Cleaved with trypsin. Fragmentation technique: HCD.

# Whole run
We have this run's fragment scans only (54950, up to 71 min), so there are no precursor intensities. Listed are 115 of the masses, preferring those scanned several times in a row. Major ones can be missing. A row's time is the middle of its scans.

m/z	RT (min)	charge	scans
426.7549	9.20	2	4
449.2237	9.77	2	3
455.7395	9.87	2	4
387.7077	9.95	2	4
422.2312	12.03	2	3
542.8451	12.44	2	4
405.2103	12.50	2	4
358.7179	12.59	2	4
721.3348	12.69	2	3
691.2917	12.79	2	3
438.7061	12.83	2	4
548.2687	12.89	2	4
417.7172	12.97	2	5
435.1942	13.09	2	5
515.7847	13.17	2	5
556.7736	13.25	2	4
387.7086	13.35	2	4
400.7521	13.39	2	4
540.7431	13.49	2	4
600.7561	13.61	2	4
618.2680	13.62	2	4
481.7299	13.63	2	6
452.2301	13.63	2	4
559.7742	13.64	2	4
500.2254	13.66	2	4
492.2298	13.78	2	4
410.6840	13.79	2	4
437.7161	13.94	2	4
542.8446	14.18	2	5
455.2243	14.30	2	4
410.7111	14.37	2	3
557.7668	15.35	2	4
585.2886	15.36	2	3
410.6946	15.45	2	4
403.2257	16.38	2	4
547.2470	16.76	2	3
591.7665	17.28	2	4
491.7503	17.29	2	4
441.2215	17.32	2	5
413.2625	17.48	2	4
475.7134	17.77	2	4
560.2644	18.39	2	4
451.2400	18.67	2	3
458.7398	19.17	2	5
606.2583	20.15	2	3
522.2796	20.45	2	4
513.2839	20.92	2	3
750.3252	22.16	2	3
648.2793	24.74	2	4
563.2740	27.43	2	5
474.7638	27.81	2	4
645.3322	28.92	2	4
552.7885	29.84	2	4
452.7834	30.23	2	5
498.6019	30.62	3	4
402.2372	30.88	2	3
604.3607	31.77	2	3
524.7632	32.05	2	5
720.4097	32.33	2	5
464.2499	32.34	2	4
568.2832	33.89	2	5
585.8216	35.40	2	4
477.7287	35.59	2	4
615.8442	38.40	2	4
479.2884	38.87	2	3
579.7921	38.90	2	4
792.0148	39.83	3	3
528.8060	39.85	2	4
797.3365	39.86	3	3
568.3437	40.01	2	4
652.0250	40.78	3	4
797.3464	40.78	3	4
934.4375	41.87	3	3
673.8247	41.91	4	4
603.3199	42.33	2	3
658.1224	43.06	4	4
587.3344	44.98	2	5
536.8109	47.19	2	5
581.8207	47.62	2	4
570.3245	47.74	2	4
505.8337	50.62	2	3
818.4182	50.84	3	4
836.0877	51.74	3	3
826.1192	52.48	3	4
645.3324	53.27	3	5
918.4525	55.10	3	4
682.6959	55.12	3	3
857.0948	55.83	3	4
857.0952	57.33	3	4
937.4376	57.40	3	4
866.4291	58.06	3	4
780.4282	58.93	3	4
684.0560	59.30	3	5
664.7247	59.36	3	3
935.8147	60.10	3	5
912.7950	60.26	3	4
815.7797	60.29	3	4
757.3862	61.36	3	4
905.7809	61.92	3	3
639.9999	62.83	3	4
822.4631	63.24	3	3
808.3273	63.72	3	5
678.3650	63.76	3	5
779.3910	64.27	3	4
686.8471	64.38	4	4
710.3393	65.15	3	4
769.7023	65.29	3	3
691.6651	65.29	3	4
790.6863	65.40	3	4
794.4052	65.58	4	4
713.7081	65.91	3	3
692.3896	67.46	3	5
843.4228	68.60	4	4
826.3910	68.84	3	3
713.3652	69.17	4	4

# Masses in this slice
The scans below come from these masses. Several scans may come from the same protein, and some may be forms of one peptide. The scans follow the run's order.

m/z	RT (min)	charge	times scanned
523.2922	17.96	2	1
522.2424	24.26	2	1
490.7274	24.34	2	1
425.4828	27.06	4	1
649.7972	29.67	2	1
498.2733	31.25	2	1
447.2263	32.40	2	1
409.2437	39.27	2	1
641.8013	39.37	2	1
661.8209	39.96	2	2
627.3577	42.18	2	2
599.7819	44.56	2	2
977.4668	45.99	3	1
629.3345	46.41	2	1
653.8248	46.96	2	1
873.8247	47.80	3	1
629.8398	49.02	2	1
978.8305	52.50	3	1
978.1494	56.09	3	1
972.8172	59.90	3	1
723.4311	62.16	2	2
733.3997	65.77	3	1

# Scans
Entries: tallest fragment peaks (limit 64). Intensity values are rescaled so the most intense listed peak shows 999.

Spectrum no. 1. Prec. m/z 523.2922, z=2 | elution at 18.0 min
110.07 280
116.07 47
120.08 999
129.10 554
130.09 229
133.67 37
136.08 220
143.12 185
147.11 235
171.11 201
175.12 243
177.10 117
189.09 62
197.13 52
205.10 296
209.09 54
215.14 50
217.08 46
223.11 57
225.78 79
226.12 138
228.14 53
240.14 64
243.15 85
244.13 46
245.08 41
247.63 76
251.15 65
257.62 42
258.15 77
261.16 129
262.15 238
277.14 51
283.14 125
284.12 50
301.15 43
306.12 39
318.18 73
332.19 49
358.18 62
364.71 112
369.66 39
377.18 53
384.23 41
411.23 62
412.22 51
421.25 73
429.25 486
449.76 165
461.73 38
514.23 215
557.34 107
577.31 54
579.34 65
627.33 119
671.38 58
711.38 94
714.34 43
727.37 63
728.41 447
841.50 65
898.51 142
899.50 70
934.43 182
Possible identities:
  FGLGNKPANK	99%
Peak identities: F immonium at 120.08, y1-H2O at 129.10, y1-NH3 at 130.09, GL-CO internal at 143.12, y1 at 147.11, GL internal at 171.11, a2 at 177.10, b2 at 205.10, GLG internal at 228.14, y2-H2O at 243.15, y2-NH3 at 244.13, y2 at 261.16, PAN internal at 283.14, b3 at 318.18, y3 at 332.19, y7++ at 364.71, y4-H2O at 411.23, y4-NH3 at 412.22, y8++ at 421.25, y4 at 429.25, y9++ at 449.76, y5 at 557.34, y6 at 671.38, y7-NH3 at 711.38, y7 at 728.41, y8 at 841.50, y9 at 898.51

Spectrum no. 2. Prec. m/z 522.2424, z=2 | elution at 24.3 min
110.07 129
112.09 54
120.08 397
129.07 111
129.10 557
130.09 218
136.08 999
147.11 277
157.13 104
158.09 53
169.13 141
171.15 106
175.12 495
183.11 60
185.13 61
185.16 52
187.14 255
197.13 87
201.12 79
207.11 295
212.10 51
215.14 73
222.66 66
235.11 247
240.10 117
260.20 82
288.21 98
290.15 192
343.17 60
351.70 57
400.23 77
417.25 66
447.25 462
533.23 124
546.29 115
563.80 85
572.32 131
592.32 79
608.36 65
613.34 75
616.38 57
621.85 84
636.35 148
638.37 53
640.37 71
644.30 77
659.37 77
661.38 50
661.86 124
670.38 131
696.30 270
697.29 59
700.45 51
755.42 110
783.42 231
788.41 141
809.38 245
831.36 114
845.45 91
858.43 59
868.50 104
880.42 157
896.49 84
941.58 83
Possible identities:
  YALYQDDR	99%
Peak identities: R-NH3 immonium at 112.09, Y immonium at 136.08, y1-NH3 at 158.09, y1 at 175.12, a2 at 207.11, b2 at 235.11, y2 at 290.15, y4 at 533.23, y5 at 696.30, y6 at 809.38, y7 at 880.42

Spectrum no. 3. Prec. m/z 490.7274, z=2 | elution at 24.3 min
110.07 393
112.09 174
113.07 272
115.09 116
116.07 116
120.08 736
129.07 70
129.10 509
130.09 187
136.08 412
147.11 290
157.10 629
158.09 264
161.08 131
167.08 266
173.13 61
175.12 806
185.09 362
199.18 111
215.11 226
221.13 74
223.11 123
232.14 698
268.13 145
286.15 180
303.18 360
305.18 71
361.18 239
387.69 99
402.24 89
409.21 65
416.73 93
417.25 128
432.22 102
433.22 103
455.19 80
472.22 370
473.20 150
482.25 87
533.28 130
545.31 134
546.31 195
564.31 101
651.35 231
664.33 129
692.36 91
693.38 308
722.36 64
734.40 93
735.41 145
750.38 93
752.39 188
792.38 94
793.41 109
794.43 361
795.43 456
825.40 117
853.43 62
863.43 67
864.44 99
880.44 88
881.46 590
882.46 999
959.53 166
Possible identities:
  GMQMMVQR	99%
Peak identities: R-NH3 immonium at 112.09, y1-NH3 at 158.09, a2 at 161.08, y1 at 175.12, y2-NH3 at 286.15, y2 at 303.18, y3 at 402.24, y4 at 533.28, y5 at 664.33, y6 at 792.38

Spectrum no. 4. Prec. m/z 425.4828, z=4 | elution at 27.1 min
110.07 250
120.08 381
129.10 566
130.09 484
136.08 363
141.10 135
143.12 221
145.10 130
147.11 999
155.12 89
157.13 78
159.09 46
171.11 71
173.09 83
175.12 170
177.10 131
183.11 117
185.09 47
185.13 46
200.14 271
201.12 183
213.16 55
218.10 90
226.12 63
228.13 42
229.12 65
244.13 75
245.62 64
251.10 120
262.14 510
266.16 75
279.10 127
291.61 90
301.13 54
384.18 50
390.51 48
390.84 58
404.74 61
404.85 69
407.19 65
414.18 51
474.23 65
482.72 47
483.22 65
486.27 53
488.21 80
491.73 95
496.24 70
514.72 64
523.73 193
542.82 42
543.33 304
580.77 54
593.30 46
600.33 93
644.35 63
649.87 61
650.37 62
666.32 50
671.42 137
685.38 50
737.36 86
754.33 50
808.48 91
Possible identities:
  VETAVDLYHKPTGIR	99%
Peak identities: H immonium at 110.07, Y immonium at 136.08, y1 at 175.12, a2 at 201.12, b2 at 229.12, y7++ at 404.74, y8++ at 486.27, y9++ at 542.82, y5 at 543.33, y10++ at 600.33, y11++ at 649.87, y11++ isotope at 650.37, y6 at 671.42, y12++ at 685.38, y7 at 808.48

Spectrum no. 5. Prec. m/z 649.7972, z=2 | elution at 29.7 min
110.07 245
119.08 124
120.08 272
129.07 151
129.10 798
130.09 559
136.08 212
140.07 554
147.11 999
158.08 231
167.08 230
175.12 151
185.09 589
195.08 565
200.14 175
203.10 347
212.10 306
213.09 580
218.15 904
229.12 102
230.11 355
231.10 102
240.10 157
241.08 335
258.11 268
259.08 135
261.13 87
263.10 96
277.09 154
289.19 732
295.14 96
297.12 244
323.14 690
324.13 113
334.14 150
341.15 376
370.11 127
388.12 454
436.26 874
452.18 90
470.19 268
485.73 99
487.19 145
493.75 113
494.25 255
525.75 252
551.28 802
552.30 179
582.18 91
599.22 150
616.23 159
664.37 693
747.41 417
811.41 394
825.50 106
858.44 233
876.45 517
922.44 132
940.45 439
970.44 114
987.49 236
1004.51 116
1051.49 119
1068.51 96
Possible identities:
  ETQEM[Oxidation]LDFAAK	65%
  ETQEM[Oxidation]IDFAAK	35%
I/L variants: identical fragment masses.
Peak identities (first sequence): F immonium at 120.08, y1-H2O at 129.10, y1-NH3 at 130.09, y1 at 147.11, y2-H2O at 200.14, a2 at 203.10, TQ-H2O internal at 212.10, b2-H2O at 213.09, y2 at 218.15, LD internal at 229.12, TQ internal at 230.11, b2 at 231.10, QE-H2O internal at 240.10, QE internal at 258.11, EM[Oxidation]-H2O internal at 259.08, M[Oxidation]L internal at 261.13, DF internal at 263.10, EM[Oxidation] internal at 277.09, y3 at 289.19, DFA internal at 334.14, b3-H2O at 341.15, y4 at 436.26, b4-H2O at 470.19, y9-H2O++ at 525.75, y5 at 551.28, y6 at 664.37, y7-CH4SO at 747.41, y7 at 811.41, y8-CH4SO at 876.45, y8-H2O at 922.44, y8 at 940.45, y9-CH4SO at 1004.51, y9-NH3 at 1051.49, y9 at 1068.51

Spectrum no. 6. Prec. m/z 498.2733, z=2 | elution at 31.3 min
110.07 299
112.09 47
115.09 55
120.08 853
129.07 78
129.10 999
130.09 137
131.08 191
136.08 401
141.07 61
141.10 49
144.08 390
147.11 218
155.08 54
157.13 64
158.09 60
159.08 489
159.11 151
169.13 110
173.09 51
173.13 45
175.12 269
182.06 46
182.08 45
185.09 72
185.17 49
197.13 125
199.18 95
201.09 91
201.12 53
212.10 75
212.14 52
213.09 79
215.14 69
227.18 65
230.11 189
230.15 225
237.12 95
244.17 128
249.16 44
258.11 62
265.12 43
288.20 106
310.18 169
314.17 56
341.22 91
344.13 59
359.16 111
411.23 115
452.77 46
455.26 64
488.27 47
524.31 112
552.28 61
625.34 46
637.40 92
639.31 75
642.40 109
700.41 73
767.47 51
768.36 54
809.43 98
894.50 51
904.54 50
Possible identities:
  TGAEILTKY	99%
Peak identities: a2 at 131.08, Y immonium at 136.08, b2-H2O at 141.07, b2 at 159.08, y1 at 182.08, b3-H2O at 212.10, b3 at 230.11, GAE internal at 258.11, y2 at 310.18, AEI internal at 314.17, b4 at 359.16, y3 at 411.23, y4 at 524.31, y5 at 637.40, y8 at 894.50

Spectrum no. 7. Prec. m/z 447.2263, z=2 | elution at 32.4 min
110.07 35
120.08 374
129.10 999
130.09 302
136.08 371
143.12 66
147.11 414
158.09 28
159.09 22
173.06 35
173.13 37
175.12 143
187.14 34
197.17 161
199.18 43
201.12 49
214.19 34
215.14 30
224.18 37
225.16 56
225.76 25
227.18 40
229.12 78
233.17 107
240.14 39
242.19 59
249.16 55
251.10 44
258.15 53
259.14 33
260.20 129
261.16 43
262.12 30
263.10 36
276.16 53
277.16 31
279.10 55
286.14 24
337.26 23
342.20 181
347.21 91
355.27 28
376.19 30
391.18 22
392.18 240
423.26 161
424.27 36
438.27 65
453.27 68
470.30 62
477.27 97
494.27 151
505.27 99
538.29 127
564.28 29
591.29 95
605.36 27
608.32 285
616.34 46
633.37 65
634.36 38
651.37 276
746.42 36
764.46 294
Possible identities:
  DGLNFATR	99%
Peak identities: F immonium at 120.08, y1-NH3 at 158.09, b2 at 173.06, y1 at 175.12, a3 at 258.15, y2-NH3 at 259.14, y2 at 276.16, b3 at 286.14, y3 at 347.21, y4 at 494.27, y5-NH3 at 591.29, y5 at 608.32

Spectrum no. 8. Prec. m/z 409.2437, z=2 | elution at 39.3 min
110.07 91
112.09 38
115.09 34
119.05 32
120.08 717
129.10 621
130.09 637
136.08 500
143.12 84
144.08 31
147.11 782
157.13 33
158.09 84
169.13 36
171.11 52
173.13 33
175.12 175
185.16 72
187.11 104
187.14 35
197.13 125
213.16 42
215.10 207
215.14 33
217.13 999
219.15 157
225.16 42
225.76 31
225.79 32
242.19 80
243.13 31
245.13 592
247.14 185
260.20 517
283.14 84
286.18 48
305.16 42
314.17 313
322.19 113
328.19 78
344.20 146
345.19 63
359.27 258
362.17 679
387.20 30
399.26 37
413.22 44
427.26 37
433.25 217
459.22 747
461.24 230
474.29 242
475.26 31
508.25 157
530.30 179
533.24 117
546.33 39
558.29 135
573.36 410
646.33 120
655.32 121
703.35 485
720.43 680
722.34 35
Possible identities:
  PFVDVLK	99%
Peak identities: F immonium at 120.08, y1-H2O at 129.10, y1-NH3 at 130.09, y1 at 147.11, VL-CO internal at 185.16, VD-CO internal at 187.11, VL internal at 213.16, VD internal at 215.10, a2 at 217.13, FV-CO internal at 219.15, y2-H2O at 242.19, b2 at 245.13, FV internal at 247.14, y2 at 260.20, VDV internal at 314.17, DVL internal at 328.19, b3 at 344.20, y3 at 359.27, FVD internal at 362.17, VDVL internal at 427.26, b4 at 459.22, FVDV internal at 461.24, y4 at 474.29, a5 at 530.30, b5 at 558.29, y5 at 573.36, y6 at 720.43

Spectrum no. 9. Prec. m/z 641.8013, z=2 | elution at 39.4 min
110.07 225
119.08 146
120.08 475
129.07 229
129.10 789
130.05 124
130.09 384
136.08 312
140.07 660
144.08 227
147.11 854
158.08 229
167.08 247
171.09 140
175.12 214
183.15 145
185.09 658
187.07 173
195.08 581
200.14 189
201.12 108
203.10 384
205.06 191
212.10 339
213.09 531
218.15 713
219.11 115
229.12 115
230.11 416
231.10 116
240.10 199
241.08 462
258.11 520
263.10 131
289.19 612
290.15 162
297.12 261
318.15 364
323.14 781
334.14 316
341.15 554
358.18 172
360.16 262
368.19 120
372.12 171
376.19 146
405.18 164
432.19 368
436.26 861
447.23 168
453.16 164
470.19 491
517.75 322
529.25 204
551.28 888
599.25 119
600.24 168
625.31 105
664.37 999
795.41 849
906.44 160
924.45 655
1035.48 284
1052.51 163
Possible identities:
  ETQEMLDFAAK	65%
  ETQEMIDFAAK	35%
I/L variants: identical fragment masses.
Peak identities (first sequence): F immonium at 120.08, y1-H2O at 129.10, y1-NH3 at 130.09, y1 at 147.11, y2-H2O at 200.14, y2-NH3 at 201.12, a2 at 203.10, TQ-H2O internal at 212.10, b2-H2O at 213.09, y2 at 218.15, FA internal at 219.11, LD internal at 229.12, TQ internal at 230.11, b2 at 231.10, QE-H2O internal at 240.10, QE internal at 258.11, DF internal at 263.10, y3 at 289.19, DFA internal at 334.14, b3-H2O at 341.15, MLD internal at 360.16, LDF internal at 376.19, DFAA internal at 405.18, y4 at 436.26, LDFA internal at 447.23, b4-H2O at 470.19, y9-H2O++ at 517.75, y5 at 551.28, y6 at 664.37, y7 at 795.41, y8-H2O at 906.44, y8 at 924.45, y9-NH3 at 1035.48, y9 at 1052.51

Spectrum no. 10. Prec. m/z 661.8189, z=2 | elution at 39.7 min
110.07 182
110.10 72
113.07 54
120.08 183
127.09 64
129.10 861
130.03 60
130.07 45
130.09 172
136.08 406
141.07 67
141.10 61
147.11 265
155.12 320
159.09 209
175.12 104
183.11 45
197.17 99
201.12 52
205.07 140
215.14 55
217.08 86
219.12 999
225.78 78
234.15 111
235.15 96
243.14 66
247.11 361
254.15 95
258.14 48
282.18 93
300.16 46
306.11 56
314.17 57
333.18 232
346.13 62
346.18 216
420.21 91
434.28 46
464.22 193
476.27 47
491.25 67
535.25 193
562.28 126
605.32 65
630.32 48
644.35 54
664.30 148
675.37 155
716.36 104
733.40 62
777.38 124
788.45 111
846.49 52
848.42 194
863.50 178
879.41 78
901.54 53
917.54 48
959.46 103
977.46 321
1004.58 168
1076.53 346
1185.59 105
Possible identities:
  M[Oxidation]VVEALEAMGEK	99%
Peak identities: y1-H2O at 129.10, y1-NH3 at 130.09, y1 at 147.11, b2-CH4SO at 183.11, LE-CO internal at 215.14, a2 at 219.12, LE internal at 243.14, b2 at 247.11, y2-H2O at 258.14, b3-CH4SO at 282.18, VEA internal at 300.16, EAL internal at 314.17, y3 at 333.18, b3 at 346.18, y4 at 464.22, y5 at 535.25, y6 at 664.30, y7 at 777.38, y8 at 848.42, y9-H2O at 959.46, y9 at 977.46, y10 at 1076.53

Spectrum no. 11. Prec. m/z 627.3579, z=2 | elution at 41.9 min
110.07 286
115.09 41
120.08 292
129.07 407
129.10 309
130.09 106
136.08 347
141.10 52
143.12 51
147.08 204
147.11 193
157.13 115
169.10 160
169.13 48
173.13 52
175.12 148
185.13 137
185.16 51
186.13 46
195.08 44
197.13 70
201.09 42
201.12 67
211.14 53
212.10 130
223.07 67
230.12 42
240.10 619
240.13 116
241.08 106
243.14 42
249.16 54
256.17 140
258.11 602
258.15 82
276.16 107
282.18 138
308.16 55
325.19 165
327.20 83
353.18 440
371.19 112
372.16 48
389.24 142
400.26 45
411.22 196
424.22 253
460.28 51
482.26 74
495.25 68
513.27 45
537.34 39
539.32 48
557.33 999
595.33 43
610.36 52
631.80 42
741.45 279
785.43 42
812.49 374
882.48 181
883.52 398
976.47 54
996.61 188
Possible identities:
  EQLAAIAPALEK	99%
Peak identities: y1-H2O at 129.10, y1-NH3 at 130.09, AP-CO internal at 141.10, y1 at 147.11, LA-CO internal at 157.13, AP internal at 169.10, LA internal at 185.13, a2 at 230.12, b2-H2O at 240.10, APA internal at 240.13, LE internal at 243.14, LAA internal at 256.17, b2 at 258.11, y2-H2O at 258.15, y2 at 276.16, IAP internal at 282.18, AAIA internal at 327.20, b3-H2O at 353.18, b3 at 371.19, y3 at 389.24, PALE internal at 411.22, b4-H2O at 424.22, y4 at 460.28, b5 at 513.27, y5-H2O at 539.32, y5 at 557.33, y6-H2O at 610.36, y7 at 741.45, y8 at 812.49, y9 at 883.52, y10 at 996.61

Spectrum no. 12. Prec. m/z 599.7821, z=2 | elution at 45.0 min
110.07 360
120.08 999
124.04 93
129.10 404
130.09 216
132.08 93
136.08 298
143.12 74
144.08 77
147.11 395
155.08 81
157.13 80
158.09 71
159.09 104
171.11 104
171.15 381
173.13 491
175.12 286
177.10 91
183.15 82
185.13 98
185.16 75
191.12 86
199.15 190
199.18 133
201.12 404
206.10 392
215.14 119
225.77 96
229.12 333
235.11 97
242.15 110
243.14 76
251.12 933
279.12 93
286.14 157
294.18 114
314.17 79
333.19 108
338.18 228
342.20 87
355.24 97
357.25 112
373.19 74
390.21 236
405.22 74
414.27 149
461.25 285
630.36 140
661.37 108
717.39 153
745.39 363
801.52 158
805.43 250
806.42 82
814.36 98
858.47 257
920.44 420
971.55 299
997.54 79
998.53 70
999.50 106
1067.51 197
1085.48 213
Possible identities:
  IGDVDEFEFK	99%
Peak identities: F immonium at 120.08, y1-H2O at 129.10, y1-NH3 at 130.09, a2 at 143.12, y1 at 147.11, b2 at 171.11, b3 at 286.14, y2 at 294.18, y3-H2O at 405.22, y6 at 814.36, y9 at 1085.48

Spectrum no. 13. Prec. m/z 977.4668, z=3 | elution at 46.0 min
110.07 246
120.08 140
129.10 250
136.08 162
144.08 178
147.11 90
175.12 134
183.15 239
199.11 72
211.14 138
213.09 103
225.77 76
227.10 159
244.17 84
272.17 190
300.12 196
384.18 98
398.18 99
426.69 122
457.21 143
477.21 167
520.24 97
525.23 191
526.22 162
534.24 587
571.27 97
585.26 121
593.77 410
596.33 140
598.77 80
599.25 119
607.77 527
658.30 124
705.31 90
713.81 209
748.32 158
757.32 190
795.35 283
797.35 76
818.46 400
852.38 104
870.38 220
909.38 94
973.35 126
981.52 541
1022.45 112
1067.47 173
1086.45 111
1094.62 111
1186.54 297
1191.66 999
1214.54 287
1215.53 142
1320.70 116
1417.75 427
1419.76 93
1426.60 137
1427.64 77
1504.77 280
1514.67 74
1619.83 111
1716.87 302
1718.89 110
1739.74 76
Possible identities:
  ARNDNSHGTNFPDSPEPIYGTQFLPR	99%
Peak identities: H immonium at 110.07, F immonium at 120.08, Y immonium at 136.08, y1 at 175.12, PI-CO internal at 183.15, PE-CO internal at 199.11, PI internal at 211.14, PD internal at 213.09, PE internal at 227.10, y2 at 272.17, PDS internal at 300.12, b7++ at 398.18, b8++ at 426.69, b4 at 457.21, b9++ at 477.21, b10-H2O++ at 525.23, PDSPE internal at 526.22, b10++ at 534.24, b5 at 571.27, y10++ at 596.33, b11-H2O++ at 598.77, b11-NH3++ at 599.25, b11++ at 607.77, b6 at 658.30, b13-NH3++ at 705.31, b13++ at 713.81, b14-H2O++ at 748.32, b14++ at 757.32, b7 at 795.35, y7 at 818.46, b8 at 852.38, b16++ at 870.38, y8 at 981.52, b10 at 1067.47, y9 at 1094.62, a11 at 1186.54, y10 at 1191.66, b11 at 1214.54, y11 at 1320.70, y12 at 1417.75, b13 at 1426.60, y13 at 1504.77, y14 at 1619.83, y15 at 1716.87, b16 at 1739.74

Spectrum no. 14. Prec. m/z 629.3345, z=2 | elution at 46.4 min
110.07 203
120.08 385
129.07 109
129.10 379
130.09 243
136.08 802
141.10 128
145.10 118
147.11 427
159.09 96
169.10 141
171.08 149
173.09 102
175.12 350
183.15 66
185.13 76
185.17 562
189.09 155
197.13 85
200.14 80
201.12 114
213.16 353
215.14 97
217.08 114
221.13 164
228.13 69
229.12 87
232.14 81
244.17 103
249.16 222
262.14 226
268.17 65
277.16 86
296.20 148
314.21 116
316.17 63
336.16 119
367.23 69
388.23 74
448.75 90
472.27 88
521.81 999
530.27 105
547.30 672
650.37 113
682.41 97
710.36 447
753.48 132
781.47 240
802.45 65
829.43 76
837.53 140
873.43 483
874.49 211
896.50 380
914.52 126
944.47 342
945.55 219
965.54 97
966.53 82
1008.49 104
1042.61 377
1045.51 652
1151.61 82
Possible identities:
  VLTAYYPFAGR	99%
Peak identities: F immonium at 120.08, AG internal at 129.07, Y immonium at 136.08, TA-CO internal at 145.10, TA internal at 173.09, y1 at 175.12, a2 at 185.17, LT-H2O internal at 197.13, b2 at 213.16, LT internal at 215.14, y2 at 232.14, b3-H2O at 296.20, b3 at 314.21, PFA internal at 316.17, TAY internal at 336.16, b4-H2O at 367.23, y5-NH3 at 530.27, y5 at 547.30, y6 at 710.36, y7 at 873.43, y8 at 944.47, y9 at 1045.51

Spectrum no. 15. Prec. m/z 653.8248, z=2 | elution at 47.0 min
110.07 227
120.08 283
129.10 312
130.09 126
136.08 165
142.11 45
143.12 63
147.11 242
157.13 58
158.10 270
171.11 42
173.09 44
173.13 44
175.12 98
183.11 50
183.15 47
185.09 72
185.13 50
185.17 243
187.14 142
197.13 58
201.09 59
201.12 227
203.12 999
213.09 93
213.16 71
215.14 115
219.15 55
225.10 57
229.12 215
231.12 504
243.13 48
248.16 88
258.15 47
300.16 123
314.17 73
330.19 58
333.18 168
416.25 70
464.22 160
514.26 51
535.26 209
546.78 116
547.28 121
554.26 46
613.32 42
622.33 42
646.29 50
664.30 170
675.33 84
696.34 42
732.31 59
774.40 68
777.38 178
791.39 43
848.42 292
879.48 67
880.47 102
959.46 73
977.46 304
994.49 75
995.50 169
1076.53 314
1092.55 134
Compared with scan 10, the neutral mass is about 15.99 Da lighter. Recurring here: that scan's y3, y4, y5, y6, y7, y8, y9 and y10. Moved by the same mass: that scan's b2 to 231.12, b3 to 330.19.
Possible identities:
  MVVEALEAMGEK	99%
Peak identities: y1-H2O at 129.10, y1-NH3 at 130.09, y1 at 147.11, AL-CO internal at 157.13, EA-CO internal at 173.09, AL internal at 185.13, EA internal at 201.09, VE-CO internal at 201.12, a2 at 203.12, LE-CO internal at 215.14, VE internal at 229.12, b2 at 231.12, LE internal at 243.13, y2-H2O at 258.15, VEA internal at 300.16, EAL internal at 314.17, b3 at 330.19, y3 at 333.18, y4 at 464.22, y5 at 535.26, y6-H2O at 646.29, y6 at 664.30, y7 at 777.38, y8 at 848.42, y9-H2O at 959.46, y9 at 977.46, y10 at 1076.53

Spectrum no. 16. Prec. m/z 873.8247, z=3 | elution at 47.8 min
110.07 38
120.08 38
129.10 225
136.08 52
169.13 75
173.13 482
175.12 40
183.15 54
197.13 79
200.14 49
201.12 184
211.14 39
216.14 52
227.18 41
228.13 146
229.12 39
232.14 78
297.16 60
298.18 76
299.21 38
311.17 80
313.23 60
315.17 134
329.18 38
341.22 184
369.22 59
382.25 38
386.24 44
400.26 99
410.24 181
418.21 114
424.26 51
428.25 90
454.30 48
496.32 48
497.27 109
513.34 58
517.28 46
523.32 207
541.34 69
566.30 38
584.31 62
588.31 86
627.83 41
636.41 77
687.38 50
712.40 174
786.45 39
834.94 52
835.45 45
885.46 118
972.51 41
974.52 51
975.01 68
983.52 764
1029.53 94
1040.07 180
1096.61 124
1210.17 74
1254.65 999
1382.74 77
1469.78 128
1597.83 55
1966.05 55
Possible identities:
  TVGGILLPVTAQSKPQGGEVVAVGEGR	99%
Peak identities: PV-CO internal at 169.13, a2 at 173.13, y1 at 175.12, LP-CO internal at 183.15, PV internal at 197.13, b2 at 201.12, LP internal at 211.14, SK internal at 216.14, IL internal at 227.18, GGI internal at 228.13, EV internal at 229.12, y2 at 232.14, b4-H2O at 297.16, PVT internal at 298.18, b4 at 315.17, GGIL internal at 341.22, PVTA internal at 369.22, a5 at 400.26, b5-H2O at 410.24, y4 at 418.21, b5 at 428.25, a6 at 513.34, y5 at 517.28, b6-H2O at 523.32, b6 at 541.34, PVTAQS internal at 584.31, y6 at 588.31, y13++ at 627.83, b7-H2O at 636.41, y7 at 687.38, y8 at 786.45, y17++ at 834.94, y18++ at 885.46, y10 at 972.51, y20-H2O++ at 974.52, y20-NH3++ at 975.01, y20++ at 983.52, y11 at 1029.53, y21++ at 1040.07, y22++ at 1096.61, y25++ at 1210.17, y13 at 1254.65, y14 at 1382.74, y15 at 1469.78, y16 at 1597.83, y20 at 1966.05

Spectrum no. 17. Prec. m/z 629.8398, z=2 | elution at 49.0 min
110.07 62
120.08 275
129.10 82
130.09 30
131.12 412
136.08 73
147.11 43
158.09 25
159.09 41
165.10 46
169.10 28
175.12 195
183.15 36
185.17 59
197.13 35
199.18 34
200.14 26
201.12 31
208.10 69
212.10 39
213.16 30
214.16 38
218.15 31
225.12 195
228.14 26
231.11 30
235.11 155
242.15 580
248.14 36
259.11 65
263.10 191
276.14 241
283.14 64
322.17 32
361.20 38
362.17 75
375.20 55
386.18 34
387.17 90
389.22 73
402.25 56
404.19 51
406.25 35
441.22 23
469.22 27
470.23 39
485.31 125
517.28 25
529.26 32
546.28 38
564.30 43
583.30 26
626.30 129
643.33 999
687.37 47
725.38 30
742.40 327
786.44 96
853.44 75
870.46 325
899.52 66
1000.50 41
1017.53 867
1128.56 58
Possible identities:
  LQFQVPNAWR	99%
Peak identities: F immonium at 120.08, y1-NH3 at 158.09, W immonium at 159.09, y1 at 175.12, VP internal at 197.13, QV-CO internal at 200.14, PN internal at 212.10, a2 at 214.16, b2-NH3 at 225.12, QV internal at 228.14, b2 at 242.15, QF-CO internal at 248.14, QF internal at 276.14, PNA internal at 283.14, y5++ at 322.17, y2 at 361.20, FQV internal at 375.20, b3 at 389.22, QFQ internal at 404.19, PNAW internal at 469.22, b4 at 517.28, y4-NH3 at 529.26, y4 at 546.28, y5-NH3 at 626.30, y5 at 643.33, y6-NH3 at 725.38, y6 at 742.40, y7-NH3 at 853.44, y7 at 870.46, y8-NH3 at 1000.50, y8 at 1017.53, y9-NH3 at 1128.56

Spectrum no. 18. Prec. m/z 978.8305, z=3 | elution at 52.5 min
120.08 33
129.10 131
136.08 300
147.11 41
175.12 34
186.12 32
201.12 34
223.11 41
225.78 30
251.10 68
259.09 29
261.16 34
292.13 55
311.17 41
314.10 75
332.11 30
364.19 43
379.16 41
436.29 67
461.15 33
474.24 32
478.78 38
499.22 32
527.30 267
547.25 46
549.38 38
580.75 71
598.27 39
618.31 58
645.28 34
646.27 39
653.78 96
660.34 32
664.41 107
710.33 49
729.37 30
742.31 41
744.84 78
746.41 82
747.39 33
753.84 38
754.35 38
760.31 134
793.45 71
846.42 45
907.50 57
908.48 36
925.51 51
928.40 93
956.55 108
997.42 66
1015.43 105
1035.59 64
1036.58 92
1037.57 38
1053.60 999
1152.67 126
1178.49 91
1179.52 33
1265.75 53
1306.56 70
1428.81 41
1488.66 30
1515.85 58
Possible identities:
  DSEEGKNPASYQISYLVPPIKLDENK	99%
Peak identities: y1-H2O at 129.10, Y immonium at 136.08, y1 at 147.11, GK internal at 186.12, IS internal at 201.12, SY-CO internal at 223.11, SY internal at 251.10, EE internal at 259.09, y2 at 261.16, YQ internal at 292.13, b3-H2O at 314.10, b3 at 332.11, ISY internal at 364.19, SYQ internal at 379.16, PPIK internal at 436.29, b4 at 461.15, y8++ at 478.78, b10-H2O++ at 499.22, y9++ at 527.30, PASYQ internal at 547.25, PPIKL internal at 549.38, b11-H2O++ at 580.75, y5 at 618.31, b12-NH3++ at 645.28, b6 at 646.27, b12++ at 653.78, PASYQI internal at 660.34, PPIKLD internal at 664.41, b13++ at 710.33, y6-NH3 at 729.37, b7-H2O at 742.31, b14-H2O++ at 744.84, y6 at 746.41, b14++ at 753.84, b14++ isotope at 754.35, b7 at 760.31, b9 at 928.40, y8 at 956.55, b10-H2O at 997.42, b10 at 1015.43, y9-H2O at 1035.59, y9-NH3 at 1036.58, y9 at 1053.60, y10 at 1152.67, b11 at 1178.49, y11 at 1265.75, b12 at 1306.56, y12 at 1428.81, b14-H2O at 1488.66, y13 at 1515.85

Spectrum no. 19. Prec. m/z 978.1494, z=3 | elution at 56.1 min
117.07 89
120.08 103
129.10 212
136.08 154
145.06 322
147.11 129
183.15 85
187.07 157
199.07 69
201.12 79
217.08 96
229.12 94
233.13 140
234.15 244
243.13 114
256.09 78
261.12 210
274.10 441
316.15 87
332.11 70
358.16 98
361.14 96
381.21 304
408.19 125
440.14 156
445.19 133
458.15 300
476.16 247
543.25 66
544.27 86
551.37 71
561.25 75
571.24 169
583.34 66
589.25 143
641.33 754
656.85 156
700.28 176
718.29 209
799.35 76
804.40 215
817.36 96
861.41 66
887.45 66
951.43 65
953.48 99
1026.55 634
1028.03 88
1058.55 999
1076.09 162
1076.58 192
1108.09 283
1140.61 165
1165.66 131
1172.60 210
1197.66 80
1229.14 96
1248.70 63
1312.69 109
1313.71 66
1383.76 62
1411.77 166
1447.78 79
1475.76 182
Possible identities:
  SGESDLEVPIAIRPTSETVM[Oxidation]YPYFSK	99%
Peak identities: a2 at 117.07, F immonium at 120.08, y1-H2O at 129.10, Y immonium at 136.08, b2 at 145.06, y1 at 147.11, GE internal at 187.07, ES-H2O internal at 199.07, TV internal at 201.12, ES internal at 217.08, DL internal at 229.12, YP-CO internal at 233.13, y2 at 234.15, LE internal at 243.13, b3-H2O at 256.09, YP internal at 261.12, b3 at 274.10, SDL internal at 316.15, ESD internal at 332.11, DLE internal at 358.16, b4 at 361.14, y3 at 381.21, PYF internal at 408.19, ESDL internal at 445.19, b5-H2O at 458.15, b5 at 476.16, y4 at 544.27, PIAIR internal at 551.37, a6 at 561.25, b6-H2O at 571.24, b6 at 589.25, y5 at 641.33, b7-H2O at 700.28, b7 at 718.29, b8-H2O at 799.35, y6 at 804.40, b8 at 817.36, y14++ at 861.41, y7 at 951.43, y16++ at 953.48, y18-CH4SO++ at 1026.55, y18++ at 1058.55, y19++ at 1108.09, y20-CH4SO++ at 1140.61, y20++ at 1172.60, y21++ at 1229.14

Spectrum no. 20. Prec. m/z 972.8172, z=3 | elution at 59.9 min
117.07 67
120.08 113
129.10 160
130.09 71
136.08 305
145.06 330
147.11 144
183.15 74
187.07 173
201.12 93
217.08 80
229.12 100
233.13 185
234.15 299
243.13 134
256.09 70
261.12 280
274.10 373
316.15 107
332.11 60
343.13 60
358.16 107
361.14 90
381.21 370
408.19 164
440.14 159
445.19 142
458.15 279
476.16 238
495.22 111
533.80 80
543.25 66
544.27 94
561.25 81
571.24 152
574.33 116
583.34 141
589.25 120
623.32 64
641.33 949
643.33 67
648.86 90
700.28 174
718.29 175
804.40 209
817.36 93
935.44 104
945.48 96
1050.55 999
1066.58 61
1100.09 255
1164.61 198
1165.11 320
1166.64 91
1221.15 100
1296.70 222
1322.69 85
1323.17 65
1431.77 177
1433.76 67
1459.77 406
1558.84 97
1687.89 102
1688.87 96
Against scan 19, the neutral mass is about 16.00 Da lighter. The peaks in common include scan 19's b6, b7, b8, y1, y2, y3, y5 and y6. Shifted by that mass, divided by the ion's charge: that scan's y7 to 935.44, y16++ to 945.48, y18++ to 1050.55, y19++ to 1100.09, y20++ to 1164.61.
Possible identities:
  SGESDLEVPIAIRPTSETVMYPYFSK	99%
Peak identities: a2 at 117.07, F immonium at 120.08, y1-H2O at 129.10, y1-NH3 at 130.09, Y immonium at 136.08, b2 at 145.06, y1 at 147.11, GE internal at 187.07, TV internal at 201.12, ES internal at 217.08, DL internal at 229.12, YP-CO internal at 233.13, y2 at 234.15, LE internal at 243.13, b3-H2O at 256.09, YP internal at 261.12, b3 at 274.10, SDL internal at 316.15, ESD internal at 332.11, b4-H2O at 343.13, DLE internal at 358.16, b4 at 361.14, y3 at 381.21, PYF internal at 408.19, ESDL internal at 445.19, b5-H2O at 458.15, b5 at 476.16, PYFS internal at 495.22, a6 at 561.25, b6-H2O at 571.24, b6 at 589.25, y5-H2O at 623.32, y5 at 641.33, b7-H2O at 700.28, b7 at 718.29, y6 at 804.40, b8 at 817.36, y7 at 935.44, y16++ at 945.48, y18++ at 1050.55, y19++ at 1100.09, y20++ at 1164.61, y21++ at 1221.15

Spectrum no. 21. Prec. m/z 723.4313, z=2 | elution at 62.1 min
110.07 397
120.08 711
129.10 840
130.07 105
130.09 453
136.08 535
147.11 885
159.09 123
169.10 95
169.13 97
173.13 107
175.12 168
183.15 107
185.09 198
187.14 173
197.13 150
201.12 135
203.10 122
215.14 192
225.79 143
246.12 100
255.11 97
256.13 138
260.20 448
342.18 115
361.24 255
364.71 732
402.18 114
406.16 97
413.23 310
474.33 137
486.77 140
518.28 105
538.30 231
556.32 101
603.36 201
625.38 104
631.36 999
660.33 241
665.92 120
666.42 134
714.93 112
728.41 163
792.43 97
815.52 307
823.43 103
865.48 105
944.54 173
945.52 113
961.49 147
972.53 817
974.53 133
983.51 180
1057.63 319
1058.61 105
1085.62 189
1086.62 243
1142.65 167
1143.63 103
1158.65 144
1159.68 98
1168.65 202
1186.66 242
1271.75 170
Possible identities:
  N[Deamidated]RFVLPPFLTLK	99%
Peak identities: F immonium at 120.08, y1-H2O at 129.10, y1-NH3 at 130.09, y1 at 147.11, LT-CO internal at 187.14, LT-H2O internal at 197.13, LT internal at 215.14, b2-NH3 at 255.11, y2 at 260.20, PPF internal at 342.18, y3 at 361.24, b6++ at 364.71, b3-NH3 at 402.18, b7++ at 413.23, y4 at 474.33, b8++ at 486.77, b4 at 518.28, PPFLT internal at 556.32, a5 at 603.36, b5 at 631.36, y11++ at 665.92, y11++ isotope at 666.42, b6 at 728.41, a8 at 944.54, b8 at 972.53, a9 at 1057.63, b9 at 1085.62, b9 isotope at 1086.62, b10-H2O at 1168.65, b10 at 1186.66

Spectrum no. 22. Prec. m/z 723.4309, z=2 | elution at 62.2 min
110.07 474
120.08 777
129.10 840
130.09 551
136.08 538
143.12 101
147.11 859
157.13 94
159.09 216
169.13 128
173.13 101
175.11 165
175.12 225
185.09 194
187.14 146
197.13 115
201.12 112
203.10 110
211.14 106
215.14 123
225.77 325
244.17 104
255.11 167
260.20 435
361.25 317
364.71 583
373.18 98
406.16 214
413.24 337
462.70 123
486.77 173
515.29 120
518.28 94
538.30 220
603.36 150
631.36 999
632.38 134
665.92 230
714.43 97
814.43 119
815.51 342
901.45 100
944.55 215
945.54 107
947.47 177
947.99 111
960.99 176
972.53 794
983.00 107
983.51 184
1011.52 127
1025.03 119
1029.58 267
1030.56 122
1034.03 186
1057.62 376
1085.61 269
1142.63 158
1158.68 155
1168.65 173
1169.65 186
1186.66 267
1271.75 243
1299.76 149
The same precursor as scan 21 and at about the same time. The peaks in common include scan 21's b8, b8++, b9, b10, y1, y2, y3 and y11++.
Possible identities:
  N[Deamidated]RFVLPPFLTLK	99%
Peak identities: F immonium at 120.08, y1-H2O at 129.10, y1-NH3 at 130.09, y1 at 147.11, LT-CO internal at 187.14, LT-H2O internal at 197.13, LP internal at 211.14, LT internal at 215.14, b2-NH3 at 255.11, y2 at 260.20, y3 at 361.25, b6++ at 364.71, b7++ at 413.24, b8++ at 486.77, b4 at 518.28, a5 at 603.36, b5 at 631.36, y11++ at 665.92, parent-H2O++ at 714.43, y7 at 815.51, b8 at 972.53, a9 at 1057.62, b9 at 1085.61, b10-H2O at 1168.65, b10-NH3 at 1169.65, b10 at 1186.66, a11 at 1271.75, b11 at 1299.76

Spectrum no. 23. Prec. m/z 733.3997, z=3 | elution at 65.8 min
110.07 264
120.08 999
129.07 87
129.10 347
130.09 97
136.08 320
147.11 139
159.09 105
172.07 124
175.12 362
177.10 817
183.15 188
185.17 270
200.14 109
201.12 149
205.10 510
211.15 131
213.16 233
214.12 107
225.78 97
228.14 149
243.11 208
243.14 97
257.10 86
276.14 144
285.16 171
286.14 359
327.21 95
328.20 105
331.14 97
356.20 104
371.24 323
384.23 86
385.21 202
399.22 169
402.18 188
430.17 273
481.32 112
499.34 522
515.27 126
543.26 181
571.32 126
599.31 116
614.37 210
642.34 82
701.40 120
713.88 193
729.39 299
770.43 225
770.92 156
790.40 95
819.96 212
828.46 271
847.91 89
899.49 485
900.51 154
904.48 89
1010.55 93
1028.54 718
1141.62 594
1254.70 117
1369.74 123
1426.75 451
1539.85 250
Possible identities:
  GFAGNIVLGDIIEAVDDKPVR	99%
Peak identities: F immonium at 120.08, AG internal at 129.07, GN internal at 172.07, y1 at 175.12, a2 at 177.10, IV-CO internal at 185.17, NI-CO internal at 200.14, b2 at 205.10, IV internal at 213.16, NI internal at 228.14, AGN internal at 243.11, b3 at 276.14, GNI internal at 285.16, LGD internal at 286.14, NIV internal at 327.21, y6-H2O++ at 356.20, y3 at 371.24, VLGD internal at 385.21, LGDI internal at 399.22, b5-NH3 at 430.17, y4 at 499.34, b6-NH3 at 543.26, y10++ at 571.32, y5 at 614.37, y13++ at 713.88, y6 at 729.39, y14++ at 770.43, y15++ at 819.96, y7 at 828.46, y8 at 899.49, y9-H2O at 1010.55, y9 at 1028.54, y10 at 1141.62, y11 at 1254.70, y12 at 1369.74, y13 at 1426.75, y14 at 1539.85

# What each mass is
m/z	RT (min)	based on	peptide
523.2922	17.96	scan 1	FGLGNKPANK
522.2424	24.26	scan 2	YALYQDDR
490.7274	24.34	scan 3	GMQMMVQR
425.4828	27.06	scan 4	VETAVDLYHKPTGIR
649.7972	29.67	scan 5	ETQEM[Oxidation]LDFAAK (I or L uncertain)
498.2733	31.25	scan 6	TGAEILTKY
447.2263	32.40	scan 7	DGLNFATR
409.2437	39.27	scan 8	PFVDVLK
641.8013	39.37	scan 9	ETQEMLDFAAK (I or L uncertain)
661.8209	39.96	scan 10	M[Oxidation]VVEALEAMGEK
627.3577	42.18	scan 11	EQLAAIAPALEK
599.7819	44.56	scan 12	IGDVDEFEFK
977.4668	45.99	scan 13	ARNDNSHGTNFPDSPEPIYGTQFLPR
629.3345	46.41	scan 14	VLTAYYPFAGR
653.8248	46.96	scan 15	MVVEALEAMGEK
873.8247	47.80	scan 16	TVGGILLPVTAQSKPQGGEVVAVGEGR
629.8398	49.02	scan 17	LQFQVPNAWR
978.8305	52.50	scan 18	DSEEGKNPASYQISYLVPPIKLDENK
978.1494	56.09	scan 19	SGESDLEVPIAIRPTSETVM[Oxidation]YPYFSK
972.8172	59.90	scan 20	SGESDLEVPIAIRPTSETVMYPYFSK
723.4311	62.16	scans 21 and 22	N[Deamidated]RFVLPPFLTLK
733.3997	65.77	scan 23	GFAGNIVLGDIIEAVDDKPVR